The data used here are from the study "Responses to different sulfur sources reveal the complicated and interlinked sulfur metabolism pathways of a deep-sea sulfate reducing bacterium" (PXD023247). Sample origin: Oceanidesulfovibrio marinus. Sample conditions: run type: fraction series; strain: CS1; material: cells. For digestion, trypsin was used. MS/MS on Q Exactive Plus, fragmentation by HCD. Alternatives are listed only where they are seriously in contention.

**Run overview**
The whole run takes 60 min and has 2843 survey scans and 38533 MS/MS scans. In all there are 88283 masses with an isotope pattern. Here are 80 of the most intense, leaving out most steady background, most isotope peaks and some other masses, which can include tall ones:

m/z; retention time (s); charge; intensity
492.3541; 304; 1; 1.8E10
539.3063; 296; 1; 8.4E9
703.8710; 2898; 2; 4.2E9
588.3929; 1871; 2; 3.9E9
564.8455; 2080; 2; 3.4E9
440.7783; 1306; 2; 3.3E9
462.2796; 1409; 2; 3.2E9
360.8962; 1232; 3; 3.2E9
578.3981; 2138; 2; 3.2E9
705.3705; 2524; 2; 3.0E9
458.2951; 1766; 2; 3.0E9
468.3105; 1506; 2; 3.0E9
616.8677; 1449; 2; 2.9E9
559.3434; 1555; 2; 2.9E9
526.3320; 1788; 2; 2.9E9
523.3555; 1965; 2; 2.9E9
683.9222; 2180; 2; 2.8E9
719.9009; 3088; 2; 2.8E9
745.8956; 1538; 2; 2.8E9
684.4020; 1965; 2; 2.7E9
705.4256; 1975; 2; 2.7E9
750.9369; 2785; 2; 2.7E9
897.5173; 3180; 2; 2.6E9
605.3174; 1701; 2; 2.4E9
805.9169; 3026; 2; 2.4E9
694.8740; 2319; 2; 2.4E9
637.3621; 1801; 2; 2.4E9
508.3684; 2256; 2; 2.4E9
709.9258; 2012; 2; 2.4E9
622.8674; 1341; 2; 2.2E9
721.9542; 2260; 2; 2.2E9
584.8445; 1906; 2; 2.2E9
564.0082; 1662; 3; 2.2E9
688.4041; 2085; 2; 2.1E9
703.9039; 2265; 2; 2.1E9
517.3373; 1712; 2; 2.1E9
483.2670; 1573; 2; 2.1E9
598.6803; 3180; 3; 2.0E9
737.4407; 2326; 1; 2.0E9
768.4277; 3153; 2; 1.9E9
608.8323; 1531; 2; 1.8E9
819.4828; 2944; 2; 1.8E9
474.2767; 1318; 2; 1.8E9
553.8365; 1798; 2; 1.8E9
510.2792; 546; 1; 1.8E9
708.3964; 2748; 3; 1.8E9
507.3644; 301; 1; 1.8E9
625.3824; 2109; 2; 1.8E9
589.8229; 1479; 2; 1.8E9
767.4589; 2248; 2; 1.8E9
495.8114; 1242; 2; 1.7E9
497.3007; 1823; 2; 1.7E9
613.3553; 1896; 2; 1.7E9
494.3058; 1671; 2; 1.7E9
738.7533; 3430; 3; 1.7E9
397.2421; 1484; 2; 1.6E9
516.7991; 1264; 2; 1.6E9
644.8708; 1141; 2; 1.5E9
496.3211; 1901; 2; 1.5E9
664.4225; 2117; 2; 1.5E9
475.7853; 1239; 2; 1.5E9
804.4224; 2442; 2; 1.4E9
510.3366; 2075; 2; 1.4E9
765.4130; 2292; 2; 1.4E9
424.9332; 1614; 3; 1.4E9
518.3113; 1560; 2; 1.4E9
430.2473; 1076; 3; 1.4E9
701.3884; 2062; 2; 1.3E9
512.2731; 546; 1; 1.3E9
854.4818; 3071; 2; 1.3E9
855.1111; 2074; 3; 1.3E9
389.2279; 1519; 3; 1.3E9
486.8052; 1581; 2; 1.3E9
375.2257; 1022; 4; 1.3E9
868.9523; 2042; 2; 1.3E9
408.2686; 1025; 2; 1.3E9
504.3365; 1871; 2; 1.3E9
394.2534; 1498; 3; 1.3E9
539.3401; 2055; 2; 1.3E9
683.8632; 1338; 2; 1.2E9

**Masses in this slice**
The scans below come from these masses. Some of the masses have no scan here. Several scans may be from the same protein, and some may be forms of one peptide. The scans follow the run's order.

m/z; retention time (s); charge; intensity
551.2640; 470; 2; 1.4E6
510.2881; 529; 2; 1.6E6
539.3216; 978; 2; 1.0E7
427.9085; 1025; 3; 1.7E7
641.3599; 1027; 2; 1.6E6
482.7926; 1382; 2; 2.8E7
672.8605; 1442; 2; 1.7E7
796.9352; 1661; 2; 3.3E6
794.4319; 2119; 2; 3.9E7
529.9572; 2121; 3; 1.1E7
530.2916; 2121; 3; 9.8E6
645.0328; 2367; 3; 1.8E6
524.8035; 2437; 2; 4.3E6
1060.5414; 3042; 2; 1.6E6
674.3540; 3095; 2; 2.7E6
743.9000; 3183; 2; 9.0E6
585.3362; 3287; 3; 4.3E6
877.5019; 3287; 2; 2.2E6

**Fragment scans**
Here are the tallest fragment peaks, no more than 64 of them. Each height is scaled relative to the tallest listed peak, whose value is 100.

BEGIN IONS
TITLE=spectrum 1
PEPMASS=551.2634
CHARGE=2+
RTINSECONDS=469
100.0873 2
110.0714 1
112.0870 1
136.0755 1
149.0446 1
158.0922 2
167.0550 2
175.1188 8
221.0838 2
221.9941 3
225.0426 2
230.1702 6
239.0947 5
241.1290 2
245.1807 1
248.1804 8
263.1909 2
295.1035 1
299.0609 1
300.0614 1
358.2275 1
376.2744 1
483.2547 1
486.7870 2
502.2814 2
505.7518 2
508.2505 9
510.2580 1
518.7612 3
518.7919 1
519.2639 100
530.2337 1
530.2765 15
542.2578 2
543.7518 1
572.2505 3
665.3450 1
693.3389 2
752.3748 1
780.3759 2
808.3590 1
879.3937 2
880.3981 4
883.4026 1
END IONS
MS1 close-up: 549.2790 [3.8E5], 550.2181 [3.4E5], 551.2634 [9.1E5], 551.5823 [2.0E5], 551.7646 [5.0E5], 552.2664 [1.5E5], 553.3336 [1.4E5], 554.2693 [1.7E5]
Marked peaks: 175.1188 -> y(1), 572.2505 -> y(4), 358.2275 -> b(2), 530.2765 -> b(4), 693.3389 -> b(5), 780.3759 -> b(6), 158.0922 -> y(1)-NH3, 508.2505 -> y(4)-CH4SO, 502.2814 -> a(4), 665.3450 -> a(5), 752.3748 -> a(6), 519.2639 -> parent-CH4SO++, 542.2578 -> parent-H2O++, 112.0870 -> imm. R-NH3, 136.0755 -> imm. Y, 230.1702 -> cleaved tag
Assignment: [+229.1629]-GAGDYSM[+15.9949]R (secure)

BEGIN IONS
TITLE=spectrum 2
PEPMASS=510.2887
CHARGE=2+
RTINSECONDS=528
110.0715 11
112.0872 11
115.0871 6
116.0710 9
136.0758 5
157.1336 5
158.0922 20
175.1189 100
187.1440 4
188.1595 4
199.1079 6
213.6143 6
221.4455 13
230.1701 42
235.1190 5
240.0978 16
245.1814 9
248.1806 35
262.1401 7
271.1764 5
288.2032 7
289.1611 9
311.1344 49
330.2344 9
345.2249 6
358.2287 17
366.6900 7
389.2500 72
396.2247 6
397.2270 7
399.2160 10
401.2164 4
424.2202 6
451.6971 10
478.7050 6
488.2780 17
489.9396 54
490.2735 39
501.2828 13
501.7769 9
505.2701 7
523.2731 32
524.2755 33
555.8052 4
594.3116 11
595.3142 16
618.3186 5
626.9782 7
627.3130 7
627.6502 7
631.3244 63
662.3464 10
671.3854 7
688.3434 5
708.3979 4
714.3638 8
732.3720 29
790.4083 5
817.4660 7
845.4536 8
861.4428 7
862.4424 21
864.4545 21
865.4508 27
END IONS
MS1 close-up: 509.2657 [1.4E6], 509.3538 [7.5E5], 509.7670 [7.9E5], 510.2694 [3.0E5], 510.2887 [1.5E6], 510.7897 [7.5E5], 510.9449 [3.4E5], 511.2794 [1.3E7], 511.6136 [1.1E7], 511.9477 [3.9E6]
Marked peaks: 175.1189 -> y(1), 288.2032 -> y(2), 389.2500 -> y(3), 662.3464 -> y(6), 358.2287 -> b(1), 631.3244 -> b(4), 732.3720 -> b(5), 845.4536 -> b(6), 158.0922 -> y(1)-NH3, 271.1764 -> y(2)-NH3, 714.3638 -> b(5)-H2O, 330.2344 -> a(1), 817.4660 -> a(6), 501.2828 -> parent-H2O++, 501.7769 -> parent-NH3++, 112.0872 -> imm. R-NH3, 230.1701 -> cleaved tag
Assignment: [+229.1629]-QTGDTIR (probable)

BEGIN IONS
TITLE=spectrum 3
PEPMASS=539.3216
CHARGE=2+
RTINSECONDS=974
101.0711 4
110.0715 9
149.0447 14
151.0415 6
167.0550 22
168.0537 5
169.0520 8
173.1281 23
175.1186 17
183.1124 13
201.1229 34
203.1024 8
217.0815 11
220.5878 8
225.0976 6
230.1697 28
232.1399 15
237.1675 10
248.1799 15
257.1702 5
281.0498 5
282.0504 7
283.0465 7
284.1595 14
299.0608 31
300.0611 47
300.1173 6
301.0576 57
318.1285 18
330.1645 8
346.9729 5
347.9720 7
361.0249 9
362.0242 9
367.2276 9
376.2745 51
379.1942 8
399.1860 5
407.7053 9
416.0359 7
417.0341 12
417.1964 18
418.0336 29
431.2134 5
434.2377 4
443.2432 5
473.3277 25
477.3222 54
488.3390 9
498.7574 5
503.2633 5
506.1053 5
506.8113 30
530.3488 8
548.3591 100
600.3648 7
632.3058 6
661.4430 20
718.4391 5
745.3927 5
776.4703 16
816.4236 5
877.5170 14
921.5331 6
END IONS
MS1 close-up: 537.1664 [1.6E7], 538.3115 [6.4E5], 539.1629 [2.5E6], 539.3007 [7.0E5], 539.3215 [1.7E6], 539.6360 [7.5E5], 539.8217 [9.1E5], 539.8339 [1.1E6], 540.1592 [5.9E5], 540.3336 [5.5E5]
Marked peaks: 376.2745 -> y(1), 477.3222 -> y(2), 548.3591 -> y(3), 661.4430 -> y(4), 776.4703 -> y(5), 877.5170 -> y(6), 201.1229 -> b(2), 417.1964 -> b(4), 530.3488 -> y(3)-H2O, 183.1124 -> b(2)-H2O, 284.1595 -> b(3)-H2O, 399.1860 -> b(4)-H2O, 173.1281 -> a(2), 300.1173 -> int(TTD-H2O), 318.1285 -> int(TTD), 330.1645 -> int(TDI), 431.2134 -> int(TTDI), 230.1697 -> cleaved tag
Assignment: VTTDIATK[+229.1629] (secure)

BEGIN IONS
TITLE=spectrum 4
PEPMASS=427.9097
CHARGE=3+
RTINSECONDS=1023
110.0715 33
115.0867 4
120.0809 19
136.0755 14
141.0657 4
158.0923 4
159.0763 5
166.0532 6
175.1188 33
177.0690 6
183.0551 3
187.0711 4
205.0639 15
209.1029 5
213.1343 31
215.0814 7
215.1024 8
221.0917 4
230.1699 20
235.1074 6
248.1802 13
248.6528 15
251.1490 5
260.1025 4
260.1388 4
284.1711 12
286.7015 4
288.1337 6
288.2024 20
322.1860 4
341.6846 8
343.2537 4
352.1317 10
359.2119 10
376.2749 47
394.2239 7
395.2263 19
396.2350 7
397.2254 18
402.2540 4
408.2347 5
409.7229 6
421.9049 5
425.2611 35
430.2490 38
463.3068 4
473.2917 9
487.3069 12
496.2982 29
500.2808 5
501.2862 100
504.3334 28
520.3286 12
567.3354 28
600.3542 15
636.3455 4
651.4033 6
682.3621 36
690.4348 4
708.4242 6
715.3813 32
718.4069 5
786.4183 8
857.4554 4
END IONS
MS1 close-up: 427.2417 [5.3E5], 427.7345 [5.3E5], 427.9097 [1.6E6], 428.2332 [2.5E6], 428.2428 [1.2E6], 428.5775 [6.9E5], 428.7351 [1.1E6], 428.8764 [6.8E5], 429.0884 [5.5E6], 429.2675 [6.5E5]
Marked peaks: 175.1188 -> y(1), 288.2024 -> y(2), 425.2611 -> y(3), 213.1343 -> y(3)++, 496.2982 -> y(4), 248.6528 -> y(4)++, 567.3354 -> y(5), 284.1711 -> y(5)++, 682.3621 -> y(6), 341.6846 -> y(6)++, 359.2119 -> b(1), 430.2490 -> b(2), 501.2862 -> b(3), 600.3542 -> b(4), 715.3813 -> b(5), 786.4183 -> b(6), 857.4554 -> b(7), 158.0923 -> y(1)-NH3, 408.2347 -> y(3)-NH3, 402.2540 -> a(2), 473.2917 -> a(3), 421.9049 -> parent-H2O+++, 159.0763 -> int(DA-CO), 187.0711 -> int(DA), 209.1029 -> int(AH), 215.1024 -> int(VD), 251.1490 -> int(HL), 322.1860 -> int(AHL), 110.0715 -> imm. H, 230.1699 -> cleaved tag
Assignment: [+229.1629]-EAAVDAAHLR (secure)

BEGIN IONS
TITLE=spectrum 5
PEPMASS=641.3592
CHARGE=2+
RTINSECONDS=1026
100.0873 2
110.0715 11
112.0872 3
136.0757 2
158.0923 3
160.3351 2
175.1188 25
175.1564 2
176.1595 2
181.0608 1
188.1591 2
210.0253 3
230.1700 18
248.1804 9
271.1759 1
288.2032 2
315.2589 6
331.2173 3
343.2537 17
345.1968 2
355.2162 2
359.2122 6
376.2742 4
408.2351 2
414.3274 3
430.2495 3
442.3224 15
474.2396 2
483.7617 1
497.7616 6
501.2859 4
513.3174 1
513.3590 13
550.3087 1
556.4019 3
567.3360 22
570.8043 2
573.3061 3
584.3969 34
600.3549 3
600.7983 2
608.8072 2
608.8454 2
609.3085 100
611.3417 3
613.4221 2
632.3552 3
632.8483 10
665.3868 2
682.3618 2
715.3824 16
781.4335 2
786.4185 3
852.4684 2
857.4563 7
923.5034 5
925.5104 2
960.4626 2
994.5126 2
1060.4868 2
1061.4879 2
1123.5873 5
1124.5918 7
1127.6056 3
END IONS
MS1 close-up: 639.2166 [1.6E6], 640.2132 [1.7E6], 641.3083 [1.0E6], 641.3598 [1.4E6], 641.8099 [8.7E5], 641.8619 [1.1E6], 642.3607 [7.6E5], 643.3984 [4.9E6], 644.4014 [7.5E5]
Same neutral mass as scan 4, in a different charge state and at about the same time. Recurring here: scan 4's b(4), b(5), b(6), b(7), y(1), y(2), y(5) and y(6).
Marked peaks: 175.1188 -> y(1), 288.2032 -> y(2), 567.3360 -> y(5), 682.3618 -> y(6), 781.4335 -> y(7), 852.4684 -> y(8), 923.5034 -> y(9), 359.2122 -> b(1), 430.2495 -> b(2), 501.2859 -> b(3), 600.3549 -> b(4), 715.3824 -> b(5), 786.4185 -> b(6), 857.4563 -> b(7), 994.5126 -> b(8), 497.7616 -> b(8)++, 158.0923 -> y(1)-NH3, 271.1759 -> y(2)-NH3, 408.2351 -> y(3)-NH3, 550.3087 -> y(5)-NH3, 331.2173 -> a(1), 632.3552 -> parent-H2O++, 632.8483 -> parent-NH3++, 110.0715 -> imm. H, 112.0872 -> imm. R-NH3, 230.1700 -> cleaved tag
Assignment: [+229.1629]-EAAVDAAHLR (secure)

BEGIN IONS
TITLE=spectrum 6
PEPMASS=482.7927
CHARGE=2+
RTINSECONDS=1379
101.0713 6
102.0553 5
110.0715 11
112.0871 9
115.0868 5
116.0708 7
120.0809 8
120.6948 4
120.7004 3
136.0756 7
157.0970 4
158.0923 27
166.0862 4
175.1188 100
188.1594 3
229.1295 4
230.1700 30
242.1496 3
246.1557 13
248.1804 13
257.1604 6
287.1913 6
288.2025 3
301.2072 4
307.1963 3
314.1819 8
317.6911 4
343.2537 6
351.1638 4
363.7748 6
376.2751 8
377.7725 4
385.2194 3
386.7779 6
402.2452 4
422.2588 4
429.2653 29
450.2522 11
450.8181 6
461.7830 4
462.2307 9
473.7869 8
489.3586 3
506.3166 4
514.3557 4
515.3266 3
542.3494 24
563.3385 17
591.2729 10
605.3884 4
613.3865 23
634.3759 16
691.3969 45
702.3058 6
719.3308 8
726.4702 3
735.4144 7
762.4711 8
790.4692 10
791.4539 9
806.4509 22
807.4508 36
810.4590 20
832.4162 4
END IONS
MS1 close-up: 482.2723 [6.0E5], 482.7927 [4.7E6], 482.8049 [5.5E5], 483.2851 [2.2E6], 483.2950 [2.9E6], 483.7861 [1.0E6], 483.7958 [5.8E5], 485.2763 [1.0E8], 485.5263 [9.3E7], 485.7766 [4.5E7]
Marked peaks: 175.1188 -> y(1), 402.2452 -> y(4), 515.3266 -> y(5), 287.1913 -> b(1), 450.2522 -> b(2), 563.3385 -> b(3), 634.3759 -> b(4), 691.3969 -> b(5), 790.4692 -> b(6), 158.0923 -> y(1)-NH3, 257.1604 -> y(2)-NH3, 314.1819 -> y(3)-NH3, 385.2194 -> y(4)-NH3, 422.2588 -> a(2), 762.4711 -> a(6), 473.7869 -> parent-H2O++, 242.1496 -> int(LAG), 112.0871 -> imm. R-NH3, 136.0756 -> imm. Y, 230.1700 -> cleaved tag
Assignment: [+229.1629]-GYLAGVR (secure)

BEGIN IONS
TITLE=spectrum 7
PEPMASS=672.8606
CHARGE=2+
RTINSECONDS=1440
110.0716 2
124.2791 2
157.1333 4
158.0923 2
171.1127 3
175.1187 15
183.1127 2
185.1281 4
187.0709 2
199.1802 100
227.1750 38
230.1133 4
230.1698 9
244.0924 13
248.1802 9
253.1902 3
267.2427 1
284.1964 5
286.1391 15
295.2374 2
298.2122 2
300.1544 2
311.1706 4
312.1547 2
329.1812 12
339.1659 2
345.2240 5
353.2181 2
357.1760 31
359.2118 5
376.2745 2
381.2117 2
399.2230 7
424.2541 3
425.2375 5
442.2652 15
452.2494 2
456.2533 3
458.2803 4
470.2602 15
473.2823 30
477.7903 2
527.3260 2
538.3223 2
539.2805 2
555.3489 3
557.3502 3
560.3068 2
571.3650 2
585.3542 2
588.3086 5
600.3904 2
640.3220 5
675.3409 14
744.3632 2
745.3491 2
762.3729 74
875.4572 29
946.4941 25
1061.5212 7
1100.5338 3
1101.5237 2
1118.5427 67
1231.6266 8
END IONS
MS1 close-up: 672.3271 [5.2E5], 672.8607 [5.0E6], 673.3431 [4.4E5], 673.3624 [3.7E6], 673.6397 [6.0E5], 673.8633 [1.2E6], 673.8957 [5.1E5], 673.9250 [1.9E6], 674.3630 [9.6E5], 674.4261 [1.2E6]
Marked peaks: 175.1187 -> y(1), 345.2240 -> y(3), 473.2823 -> y(4), 588.3086 -> y(5), 675.3409 -> y(6), 762.3729 -> y(7), 875.4572 -> y(8), 946.4941 -> y(9), 1061.5212 -> y(10), 1118.5427 -> y(11), 1231.6266 -> y(12), 227.1750 -> b(2), 284.1964 -> b(3), 399.2230 -> b(4), 470.2602 -> b(5), 158.0923 -> y(1)-NH3, 456.2533 -> y(4)-NH3, 744.3632 -> y(7)-H2O, 745.3491 -> y(7)-NH3, 1100.5338 -> y(11)-H2O, 1101.5237 -> y(11)-NH3, 381.2117 -> b(4)-H2O, 452.2494 -> b(5)-H2O, 199.1802 -> a(2), 442.2652 -> a(5), 157.1333 -> int(AI-CO), 171.1127 -> int(LG), 185.1281 -> int(AI), 187.0709 -> int(DA), 244.0924 -> int(DQ), 286.1391 -> int(LGD), 300.1544 -> int(DAI), 357.1760 -> int(LGDA)
Assignment: ILGDAISSDQGIR (secure)

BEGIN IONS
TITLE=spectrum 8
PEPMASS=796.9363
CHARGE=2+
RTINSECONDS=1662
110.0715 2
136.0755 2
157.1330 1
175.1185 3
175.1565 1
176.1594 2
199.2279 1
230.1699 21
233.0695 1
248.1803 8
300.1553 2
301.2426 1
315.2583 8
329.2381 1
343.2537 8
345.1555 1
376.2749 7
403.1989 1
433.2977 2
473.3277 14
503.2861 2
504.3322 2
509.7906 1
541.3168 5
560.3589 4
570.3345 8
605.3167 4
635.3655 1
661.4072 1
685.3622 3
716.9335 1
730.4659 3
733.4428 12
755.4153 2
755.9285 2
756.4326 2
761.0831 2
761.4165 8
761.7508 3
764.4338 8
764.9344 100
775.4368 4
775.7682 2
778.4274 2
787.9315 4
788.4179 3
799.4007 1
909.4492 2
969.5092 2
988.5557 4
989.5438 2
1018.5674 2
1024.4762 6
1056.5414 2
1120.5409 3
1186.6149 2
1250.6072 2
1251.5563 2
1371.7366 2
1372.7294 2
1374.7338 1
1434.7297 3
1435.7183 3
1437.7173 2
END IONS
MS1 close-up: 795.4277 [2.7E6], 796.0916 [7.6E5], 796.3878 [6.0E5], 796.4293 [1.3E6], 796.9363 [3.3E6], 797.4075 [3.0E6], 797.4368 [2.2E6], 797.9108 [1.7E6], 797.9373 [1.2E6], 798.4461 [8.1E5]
Marked peaks: 376.2749 -> y(1), 473.3277 -> y(2), 560.3589 -> y(3), 730.4659 -> y(5), 988.5557 -> y(7), 1250.6072 -> y(9), 343.2537 -> b(1), 605.3167 -> b(3), 1120.5409 -> b(8), 1186.6149 -> y(9)-CH4SO, 541.3168 -> b(3)-CH4SO, 799.4007 -> b(5)-CH4SO, 969.5092 -> b(7)-CH4SO, 1056.5414 -> b(8)-CH4SO, 315.2583 -> a(1), 764.9344 -> parent-CH4SO++, 787.9315 -> parent-H2O++, 788.4179 -> parent-NH3++, 230.1699 -> cleaved tag
Assignment: [+229.1629]-IM[+15.9949]DEEGLSPK[+229.1629] (secure)
Likely co-fragmented peptide: [+229.1629]-LSNSYDDLGPAGR/2 at m/z 797.41, with 175.1185 -> y(1), 570.3345 -> y(6), 685.3622 -> y(7), 909.4492 -> b(6), 1024.4762 -> b(7), 1251.5563 -> y(12)

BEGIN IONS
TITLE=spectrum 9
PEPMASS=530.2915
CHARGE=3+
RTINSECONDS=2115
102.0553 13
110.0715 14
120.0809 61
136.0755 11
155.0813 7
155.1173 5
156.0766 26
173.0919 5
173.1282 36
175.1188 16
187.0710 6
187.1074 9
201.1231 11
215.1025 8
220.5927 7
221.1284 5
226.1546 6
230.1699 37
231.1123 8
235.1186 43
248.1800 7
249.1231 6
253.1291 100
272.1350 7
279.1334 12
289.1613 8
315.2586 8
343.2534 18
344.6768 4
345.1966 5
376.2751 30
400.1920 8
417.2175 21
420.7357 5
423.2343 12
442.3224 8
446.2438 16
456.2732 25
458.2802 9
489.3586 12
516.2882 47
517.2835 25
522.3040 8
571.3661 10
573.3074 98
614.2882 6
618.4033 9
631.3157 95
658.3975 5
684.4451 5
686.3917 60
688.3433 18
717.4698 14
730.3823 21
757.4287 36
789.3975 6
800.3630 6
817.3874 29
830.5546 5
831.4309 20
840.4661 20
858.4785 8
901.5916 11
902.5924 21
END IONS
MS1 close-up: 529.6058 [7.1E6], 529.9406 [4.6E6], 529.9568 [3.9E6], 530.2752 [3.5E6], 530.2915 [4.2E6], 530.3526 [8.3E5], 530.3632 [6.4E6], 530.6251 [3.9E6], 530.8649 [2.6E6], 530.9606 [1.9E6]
Marked peaks: 175.1188 -> y(1), 289.1613 -> y(2), 417.2175 -> y(3), 516.2882 -> y(4), 631.3157 -> y(5), 730.3823 -> y(6), 831.4309 -> y(7), 345.1966 -> b(1), 458.2802 -> b(2), 573.3074 -> b(3), 686.3917 -> b(4), 757.4287 -> b(5), 858.4785 -> b(6), 272.1350 -> y(2)-NH3, 400.1920 -> y(3)-NH3, 614.2882 -> y(5)-NH3, 840.4661 -> b(6)-H2O, 658.3975 -> a(4), 230.1699 -> cleaved tag
Assignment: [+229.1629]-DLDLATVDVQNR as its M+1 isotope (secure)

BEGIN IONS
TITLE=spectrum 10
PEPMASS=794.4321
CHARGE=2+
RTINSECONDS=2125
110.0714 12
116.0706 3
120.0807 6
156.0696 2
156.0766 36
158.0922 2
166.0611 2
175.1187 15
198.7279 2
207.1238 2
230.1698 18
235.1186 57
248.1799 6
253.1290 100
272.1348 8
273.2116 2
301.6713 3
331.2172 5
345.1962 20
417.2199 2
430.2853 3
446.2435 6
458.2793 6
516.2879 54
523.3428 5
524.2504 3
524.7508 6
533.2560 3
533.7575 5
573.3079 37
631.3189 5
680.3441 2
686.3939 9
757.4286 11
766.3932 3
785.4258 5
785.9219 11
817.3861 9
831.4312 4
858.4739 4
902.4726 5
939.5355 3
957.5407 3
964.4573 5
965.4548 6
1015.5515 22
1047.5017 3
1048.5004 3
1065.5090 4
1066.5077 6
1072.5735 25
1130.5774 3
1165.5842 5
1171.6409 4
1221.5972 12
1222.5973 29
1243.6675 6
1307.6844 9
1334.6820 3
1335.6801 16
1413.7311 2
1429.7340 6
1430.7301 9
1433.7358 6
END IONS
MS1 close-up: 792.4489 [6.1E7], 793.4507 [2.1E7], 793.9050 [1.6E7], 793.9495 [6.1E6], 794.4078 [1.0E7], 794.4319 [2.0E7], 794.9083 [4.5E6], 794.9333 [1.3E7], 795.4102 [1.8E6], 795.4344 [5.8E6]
Marked peaks: 175.1187 -> y(1), 417.2199 -> y(3), 516.2879 -> y(4), 631.3189 -> y(5), 831.4312 -> y(7), 902.4726 -> y(8), 1015.5515 -> y(9), 1130.5774 -> y(10), 1243.6675 -> y(11), 345.1962 -> b(1), 458.2793 -> b(2), 573.3079 -> b(3), 686.3939 -> b(4), 757.4286 -> b(5), 858.4739 -> b(6), 957.5407 -> b(7), 1072.5735 -> b(8), 1171.6409 -> b(9), 1413.7311 -> b(11), 158.0922 -> y(1)-NH3, 272.1348 -> y(2)-NH3, 939.5355 -> b(7)-H2O, 430.2853 -> a(2), 785.4258 -> parent-H2O++, 785.9219 -> parent-NH3++, 230.1698 -> cleaved tag
Assignment: [+229.1629]-DLDLATVDVQNR (secure)

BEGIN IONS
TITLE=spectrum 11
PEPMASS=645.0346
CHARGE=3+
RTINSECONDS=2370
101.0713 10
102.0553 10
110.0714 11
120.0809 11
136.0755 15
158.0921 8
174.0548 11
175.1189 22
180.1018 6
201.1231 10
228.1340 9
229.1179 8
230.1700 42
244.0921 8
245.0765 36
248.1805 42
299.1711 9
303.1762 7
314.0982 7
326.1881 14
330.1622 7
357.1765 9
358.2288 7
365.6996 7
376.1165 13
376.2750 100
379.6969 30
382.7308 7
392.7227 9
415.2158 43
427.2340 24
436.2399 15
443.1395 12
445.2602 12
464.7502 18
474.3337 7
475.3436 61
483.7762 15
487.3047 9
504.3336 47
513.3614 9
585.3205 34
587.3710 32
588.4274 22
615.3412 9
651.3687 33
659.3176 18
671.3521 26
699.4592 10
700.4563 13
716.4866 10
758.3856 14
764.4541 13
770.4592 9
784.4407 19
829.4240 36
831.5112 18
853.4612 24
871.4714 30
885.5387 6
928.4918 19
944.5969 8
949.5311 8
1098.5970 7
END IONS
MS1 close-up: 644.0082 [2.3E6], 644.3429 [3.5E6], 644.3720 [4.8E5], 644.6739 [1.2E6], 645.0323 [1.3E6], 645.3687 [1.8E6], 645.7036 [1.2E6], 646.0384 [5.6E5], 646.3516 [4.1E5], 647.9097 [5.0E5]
Marked peaks: 376.2750 -> y(1), 504.3336 -> y(2), 651.3687 -> y(3), 326.1881 -> y(3)++, 764.4541 -> y(4), 382.7308 -> y(4)++, 949.5311 -> y(6), 358.2288 -> b(1), 445.2602 -> b(2), 671.3521 -> b(4), 784.4407 -> b(5), 871.4714 -> b(6), 1098.5970 -> b(8), 487.3047 -> y(2)-NH3, 587.3710 -> y(3)-CH4SO, 700.4563 -> y(4)-CH4SO, 885.5387 -> y(6)-CH4SO, 853.4612 -> b(6)-H2O, 299.1711 -> int(INA), 101.0713 -> imm. Q, 102.0553 -> imm. E, 230.1700 -> cleaved tag
Assignment: [+229.1629]-QSPELSINALM[+15.9949]QK[+229.1629] (secure)

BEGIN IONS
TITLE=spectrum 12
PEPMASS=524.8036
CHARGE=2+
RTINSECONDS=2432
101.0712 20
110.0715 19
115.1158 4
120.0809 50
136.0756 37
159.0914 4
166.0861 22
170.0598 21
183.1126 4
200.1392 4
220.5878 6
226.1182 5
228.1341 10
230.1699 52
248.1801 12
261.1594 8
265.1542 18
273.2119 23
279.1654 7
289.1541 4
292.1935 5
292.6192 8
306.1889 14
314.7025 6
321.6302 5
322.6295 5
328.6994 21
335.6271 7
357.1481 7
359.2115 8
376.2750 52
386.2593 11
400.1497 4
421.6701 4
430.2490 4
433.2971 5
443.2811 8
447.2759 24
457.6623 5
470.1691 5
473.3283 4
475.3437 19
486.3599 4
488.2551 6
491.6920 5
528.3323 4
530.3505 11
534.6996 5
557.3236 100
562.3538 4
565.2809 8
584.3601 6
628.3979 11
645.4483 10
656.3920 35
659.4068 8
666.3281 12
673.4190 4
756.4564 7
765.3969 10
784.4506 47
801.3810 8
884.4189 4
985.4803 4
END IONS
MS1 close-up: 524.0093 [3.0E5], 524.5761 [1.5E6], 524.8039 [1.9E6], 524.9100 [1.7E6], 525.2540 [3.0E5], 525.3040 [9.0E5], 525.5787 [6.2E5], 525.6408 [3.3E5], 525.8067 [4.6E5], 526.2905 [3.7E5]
Marked peaks: 166.0861 -> y(1), 265.1542 -> y(2), 386.2593 -> b(2), 443.2811 -> b(3), 557.3236 -> b(4), 656.3920 -> b(5), 784.4506 -> b(6), 628.3979 -> a(5), 756.4564 -> a(6), 101.0712 -> imm. Q, 120.0809 -> imm. F, 230.1699 -> cleaved tag
Assignment: [+229.1629]-GVGNVQVF (secure)

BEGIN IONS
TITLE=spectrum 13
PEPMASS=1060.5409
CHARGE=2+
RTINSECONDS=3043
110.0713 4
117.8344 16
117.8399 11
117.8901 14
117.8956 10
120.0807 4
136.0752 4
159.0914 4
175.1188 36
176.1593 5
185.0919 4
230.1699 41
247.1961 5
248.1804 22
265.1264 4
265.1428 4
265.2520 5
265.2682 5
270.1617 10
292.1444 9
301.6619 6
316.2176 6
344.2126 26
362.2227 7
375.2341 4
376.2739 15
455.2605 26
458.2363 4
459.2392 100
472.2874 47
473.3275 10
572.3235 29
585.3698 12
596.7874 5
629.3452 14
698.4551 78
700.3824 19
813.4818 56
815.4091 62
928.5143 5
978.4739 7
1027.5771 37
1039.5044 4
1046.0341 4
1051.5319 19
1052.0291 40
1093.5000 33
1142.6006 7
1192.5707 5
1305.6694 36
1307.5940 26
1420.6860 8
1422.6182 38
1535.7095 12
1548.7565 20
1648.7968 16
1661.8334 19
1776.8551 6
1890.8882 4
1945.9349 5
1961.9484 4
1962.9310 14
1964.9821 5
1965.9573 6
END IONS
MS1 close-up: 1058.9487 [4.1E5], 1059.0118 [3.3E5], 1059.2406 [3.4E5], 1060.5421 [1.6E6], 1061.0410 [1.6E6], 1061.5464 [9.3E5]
Marked peaks: 175.1188 -> y(1), 375.2341 -> y(3), 472.2874 -> y(4), 585.3698 -> y(5), 698.4551 -> y(6), 813.4818 -> y(7), 928.5143 -> y(8), 1027.5771 -> y(9), 1142.6006 -> y(10), 1305.6694 -> y(11), 1420.6860 -> y(12), 1548.7565 -> y(14), 1661.8334 -> y(15), 1776.8551 -> y(16), 344.2126 -> b(1), 459.2392 -> b(2), 572.3235 -> b(3), 629.3452 -> b(4), 700.3824 -> b(5), 815.4091 -> b(6), 978.4739 -> b(7), 1093.5000 -> b(8), 1192.5707 -> b(9), 1307.5940 -> b(10), 1422.6182 -> b(11), 1535.7095 -> b(12), 1648.7968 -> b(13), 455.2605 -> y(4)-NH3, 316.2176 -> a(1), 1051.5319 -> parent-H2O++, 1052.0291 -> parent-NH3++, 185.0919 -> int(PS), 136.0752 -> imm. Y, 230.1699 -> cleaved tag
Assignment: [+229.1629]-NDLGADYDVDDLLPSIR (secure)

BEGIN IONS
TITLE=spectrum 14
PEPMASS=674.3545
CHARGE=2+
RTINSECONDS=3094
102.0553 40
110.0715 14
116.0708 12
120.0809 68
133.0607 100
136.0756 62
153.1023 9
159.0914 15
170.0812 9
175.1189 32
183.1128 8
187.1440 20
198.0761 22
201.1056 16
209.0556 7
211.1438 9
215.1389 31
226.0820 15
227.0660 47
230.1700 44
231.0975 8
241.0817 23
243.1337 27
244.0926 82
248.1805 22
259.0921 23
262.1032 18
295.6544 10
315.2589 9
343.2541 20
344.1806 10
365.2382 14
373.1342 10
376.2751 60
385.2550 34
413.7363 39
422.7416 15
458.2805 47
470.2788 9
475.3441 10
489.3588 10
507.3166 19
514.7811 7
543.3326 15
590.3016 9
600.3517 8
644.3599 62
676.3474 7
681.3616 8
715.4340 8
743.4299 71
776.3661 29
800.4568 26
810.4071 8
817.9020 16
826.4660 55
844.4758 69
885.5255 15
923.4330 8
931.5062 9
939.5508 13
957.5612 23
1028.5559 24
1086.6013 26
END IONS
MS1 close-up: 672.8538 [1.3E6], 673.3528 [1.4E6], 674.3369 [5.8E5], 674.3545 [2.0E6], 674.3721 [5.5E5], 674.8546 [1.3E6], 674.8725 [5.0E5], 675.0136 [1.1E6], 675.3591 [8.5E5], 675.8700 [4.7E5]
Marked peaks: 133.0607 -> y(1), 262.1032 -> y(2), 343.2541 -> b(1), 458.2805 -> b(2), 644.3599 -> b(3), 743.4299 -> b(4), 844.4758 -> b(5), 957.5612 -> b(6), 1086.6013 -> b(7), 244.0926 -> y(2)-H2O, 373.1342 -> y(3)-H2O, 826.4660 -> b(5)-H2O, 939.5508 -> b(6)-H2O, 315.2589 -> a(1), 715.4340 -> a(4), 344.1806 -> int(TLE), 102.0553 -> imm. E, 159.0914 -> imm. W, 230.1700 -> cleaved tag
Assignment: [+229.1629]-LDWVTLEEN (secure)

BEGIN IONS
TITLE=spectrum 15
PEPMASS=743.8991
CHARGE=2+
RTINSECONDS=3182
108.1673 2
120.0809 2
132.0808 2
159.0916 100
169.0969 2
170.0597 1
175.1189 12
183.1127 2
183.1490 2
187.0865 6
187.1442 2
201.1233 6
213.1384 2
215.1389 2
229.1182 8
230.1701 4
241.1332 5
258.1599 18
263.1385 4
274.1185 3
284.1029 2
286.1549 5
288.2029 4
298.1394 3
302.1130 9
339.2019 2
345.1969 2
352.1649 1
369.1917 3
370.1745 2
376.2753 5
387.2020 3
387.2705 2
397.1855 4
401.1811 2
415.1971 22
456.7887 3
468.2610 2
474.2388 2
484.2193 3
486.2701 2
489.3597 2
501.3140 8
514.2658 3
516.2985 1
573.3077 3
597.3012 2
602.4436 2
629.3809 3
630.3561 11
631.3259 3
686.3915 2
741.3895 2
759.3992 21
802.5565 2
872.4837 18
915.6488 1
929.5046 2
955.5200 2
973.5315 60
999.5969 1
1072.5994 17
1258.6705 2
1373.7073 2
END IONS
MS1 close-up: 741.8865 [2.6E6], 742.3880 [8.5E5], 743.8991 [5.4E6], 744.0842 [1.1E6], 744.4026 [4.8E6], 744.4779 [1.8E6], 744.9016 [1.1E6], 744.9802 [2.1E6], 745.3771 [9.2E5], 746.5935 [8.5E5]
Marked peaks: 175.1189 -> y(1), 288.2029 -> y(2), 387.2705 -> y(3), 501.3140 -> y(4), 630.3561 -> y(5), 759.3992 -> y(6), 872.4837 -> y(7), 973.5315 -> y(8), 1072.5994 -> y(9), 1258.6705 -> y(10), 1373.7073 -> y(11), 229.1182 -> b(2), 415.1971 -> b(3), 514.2658 -> b(4), 741.3895 -> y(6)-H2O, 955.5200 -> y(8)-H2O, 397.1855 -> b(3)-H2O, 597.3012 -> b(5)-H2O, 201.1233 -> a(2), 387.2020 -> a(3), 486.2701 -> a(4), 187.1442 -> int(TL-CO), 215.1389 -> int(TL), 258.1599 -> int(WV-CO), 274.1185 -> int(DW-CO), 286.1549 -> int(WV), 302.1130 -> int(DW), 401.1811 -> int(DWV), 159.0916 -> imm. W
Assignment: LDWVTLEENVLR (secure)

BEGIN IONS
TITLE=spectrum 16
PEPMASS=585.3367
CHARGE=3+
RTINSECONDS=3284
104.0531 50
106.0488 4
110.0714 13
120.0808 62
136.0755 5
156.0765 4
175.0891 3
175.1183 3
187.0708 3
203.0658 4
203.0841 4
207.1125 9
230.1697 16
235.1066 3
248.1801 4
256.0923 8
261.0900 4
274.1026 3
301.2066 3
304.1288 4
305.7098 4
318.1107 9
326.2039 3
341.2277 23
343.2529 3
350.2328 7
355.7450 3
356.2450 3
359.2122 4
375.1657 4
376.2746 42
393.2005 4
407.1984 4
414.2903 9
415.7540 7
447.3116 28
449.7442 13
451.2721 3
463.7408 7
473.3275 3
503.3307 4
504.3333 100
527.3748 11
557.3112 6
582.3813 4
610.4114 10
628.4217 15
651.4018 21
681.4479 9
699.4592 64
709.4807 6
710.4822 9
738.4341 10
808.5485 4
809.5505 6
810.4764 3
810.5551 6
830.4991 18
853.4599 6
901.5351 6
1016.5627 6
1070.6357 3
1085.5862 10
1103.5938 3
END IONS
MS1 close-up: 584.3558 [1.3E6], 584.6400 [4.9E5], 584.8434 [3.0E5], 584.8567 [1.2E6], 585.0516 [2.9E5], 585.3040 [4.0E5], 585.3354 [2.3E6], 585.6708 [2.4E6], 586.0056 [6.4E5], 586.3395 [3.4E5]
Marked peaks: 376.2746 -> y(1), 447.3116 -> y(2), 504.3333 -> y(3), 651.4018 -> y(4), 326.2039 -> y(4)++, 738.4341 -> y(5), 853.4599 -> y(6), 301.2066 -> b(1), 414.2903 -> b(2), 527.3748 -> b(3), 628.4217 -> b(4), 699.4592 -> b(5), 830.4991 -> b(6), 901.5351 -> b(7), 1016.5627 -> b(8), 1103.5938 -> b(9), 610.4114 -> b(4)-H2O, 681.4479 -> b(5)-H2O, 1085.5862 -> b(9)-H2O, 175.0891 -> int(AM-CO), 187.0708 -> int(AD), 203.0658 -> int(DS), 203.0841 -> int(AM), 207.1125 -> int(SF-CO), 235.1066 -> int(SF), 256.0923 -> int(ADS-H2O), 274.1026 -> int(ADS), 318.1107 -> int(MAD), 375.1657 -> int(TAMA), 104.0531 -> imm. M, 120.0808 -> imm. F, 230.1697 -> cleaved tag
Assignment: [+229.1629]-ALLTAMADSFGAK[+229.1629] (secure)

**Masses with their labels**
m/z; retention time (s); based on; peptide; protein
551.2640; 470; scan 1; [+229.1629]-GAGDYSM[+15.9949]R; Multidrug efflux RND transporter permease subunit (A0ABX6NIG8)
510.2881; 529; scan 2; [+229.1629]-QTGDTIR; HU family DNA-binding protein (A0A6P1ZEN4)
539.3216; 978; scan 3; VTTDIATK[+229.1629]; Sugar ABC transporter substrate-binding protein (A0ABX6NKW4)
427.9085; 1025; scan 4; [+229.1629]-EAAVDAAHLR; Multidrug efflux RND transporter permease subunit (A0ABX6NIG8)
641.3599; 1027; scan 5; [+229.1629]-EAAVDAAHLR; Multidrug efflux RND transporter permease subunit (A0ABX6NIG8)
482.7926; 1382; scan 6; [+229.1629]-GYLAGVR; Multidrug efflux RND transporter permease subunit (A0ABX6NIG8)
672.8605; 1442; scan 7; ILGDAISSDQGIR; HU family DNA-binding protein (A0A6P1ZEN4)
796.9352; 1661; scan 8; [+229.1629]-IM[+15.9949]DEEGLSPK[+229.1629]; Multidrug efflux RND transporter permease subunit (A0ABX6NIG8)
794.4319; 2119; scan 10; [+229.1629]-DLDLATVDVQNR; Multidrug efflux RND transporter permease subunit (A0ABX6NIG8)
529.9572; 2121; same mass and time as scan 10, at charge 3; [+229.1629]-DLDLATVDVQNR; Multidrug efflux RND transporter permease subunit (A0ABX6NIG8)
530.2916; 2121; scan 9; [+229.1629]-DLDLATVDVQNR as its M+1 isotope; Multidrug efflux RND transporter permease subunit (A0ABX6NIG8)
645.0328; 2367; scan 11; [+229.1629]-QSPELSINALM[+15.9949]QK[+229.1629]; Multidrug efflux RND transporter permease subunit (A0ABX6NIG8)
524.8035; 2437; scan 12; [+229.1629]-GVGNVQVF; Multidrug efflux RND transporter permease subunit (A0ABX6NIG8)
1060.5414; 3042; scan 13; [+229.1629]-NDLGADYDVDDLLPSIR; Sugar ABC transporter substrate-binding protein (A0ABX6NKW4)
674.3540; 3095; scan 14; [+229.1629]-LDWVTLEEN; Sugar ABC transporter substrate-binding protein (A0ABX6NKW4)
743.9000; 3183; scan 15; LDWVTLEENVLR; Sugar ABC transporter substrate-binding protein (A0ABX6NKW4)
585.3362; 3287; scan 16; [+229.1629]-ALLTAMADSFGAK[+229.1629]; Sugar ABC transporter substrate-binding protein (A0ABX6NKW4)
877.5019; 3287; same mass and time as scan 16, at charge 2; [+229.1629]-ALLTAMADSFGAK[+229.1629]; Sugar ABC transporter substrate-binding protein (A0ABX6NKW4)

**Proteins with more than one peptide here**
- Scans 1, 4, 5, 6, 8, 9, 10, 11 and 12: 7 peptides of Multidrug efflux RND transporter permease subunit (E8L03_16125, A0ABX6NIG8). These scans cover residues 99-110, 171-186, 420-429, 525-531, 637-649 and 960-969 of its 1078 residues.
- Scans 2 and 7: 2 peptides of HU family DNA-binding protein (DQK91_13840, A0A6P1ZEN4). These scans cover residues 35-47 and 68-74 of its 95 residues.
- Scans 3, 13, 14, 15 and 16: 5 peptides of Sugar ABC transporter substrate-binding protein (E8L03_11650, A0ABX6NKW4). These scans cover residues 44-55, 58-65, 92-108 and 182-194 of its 426 residues.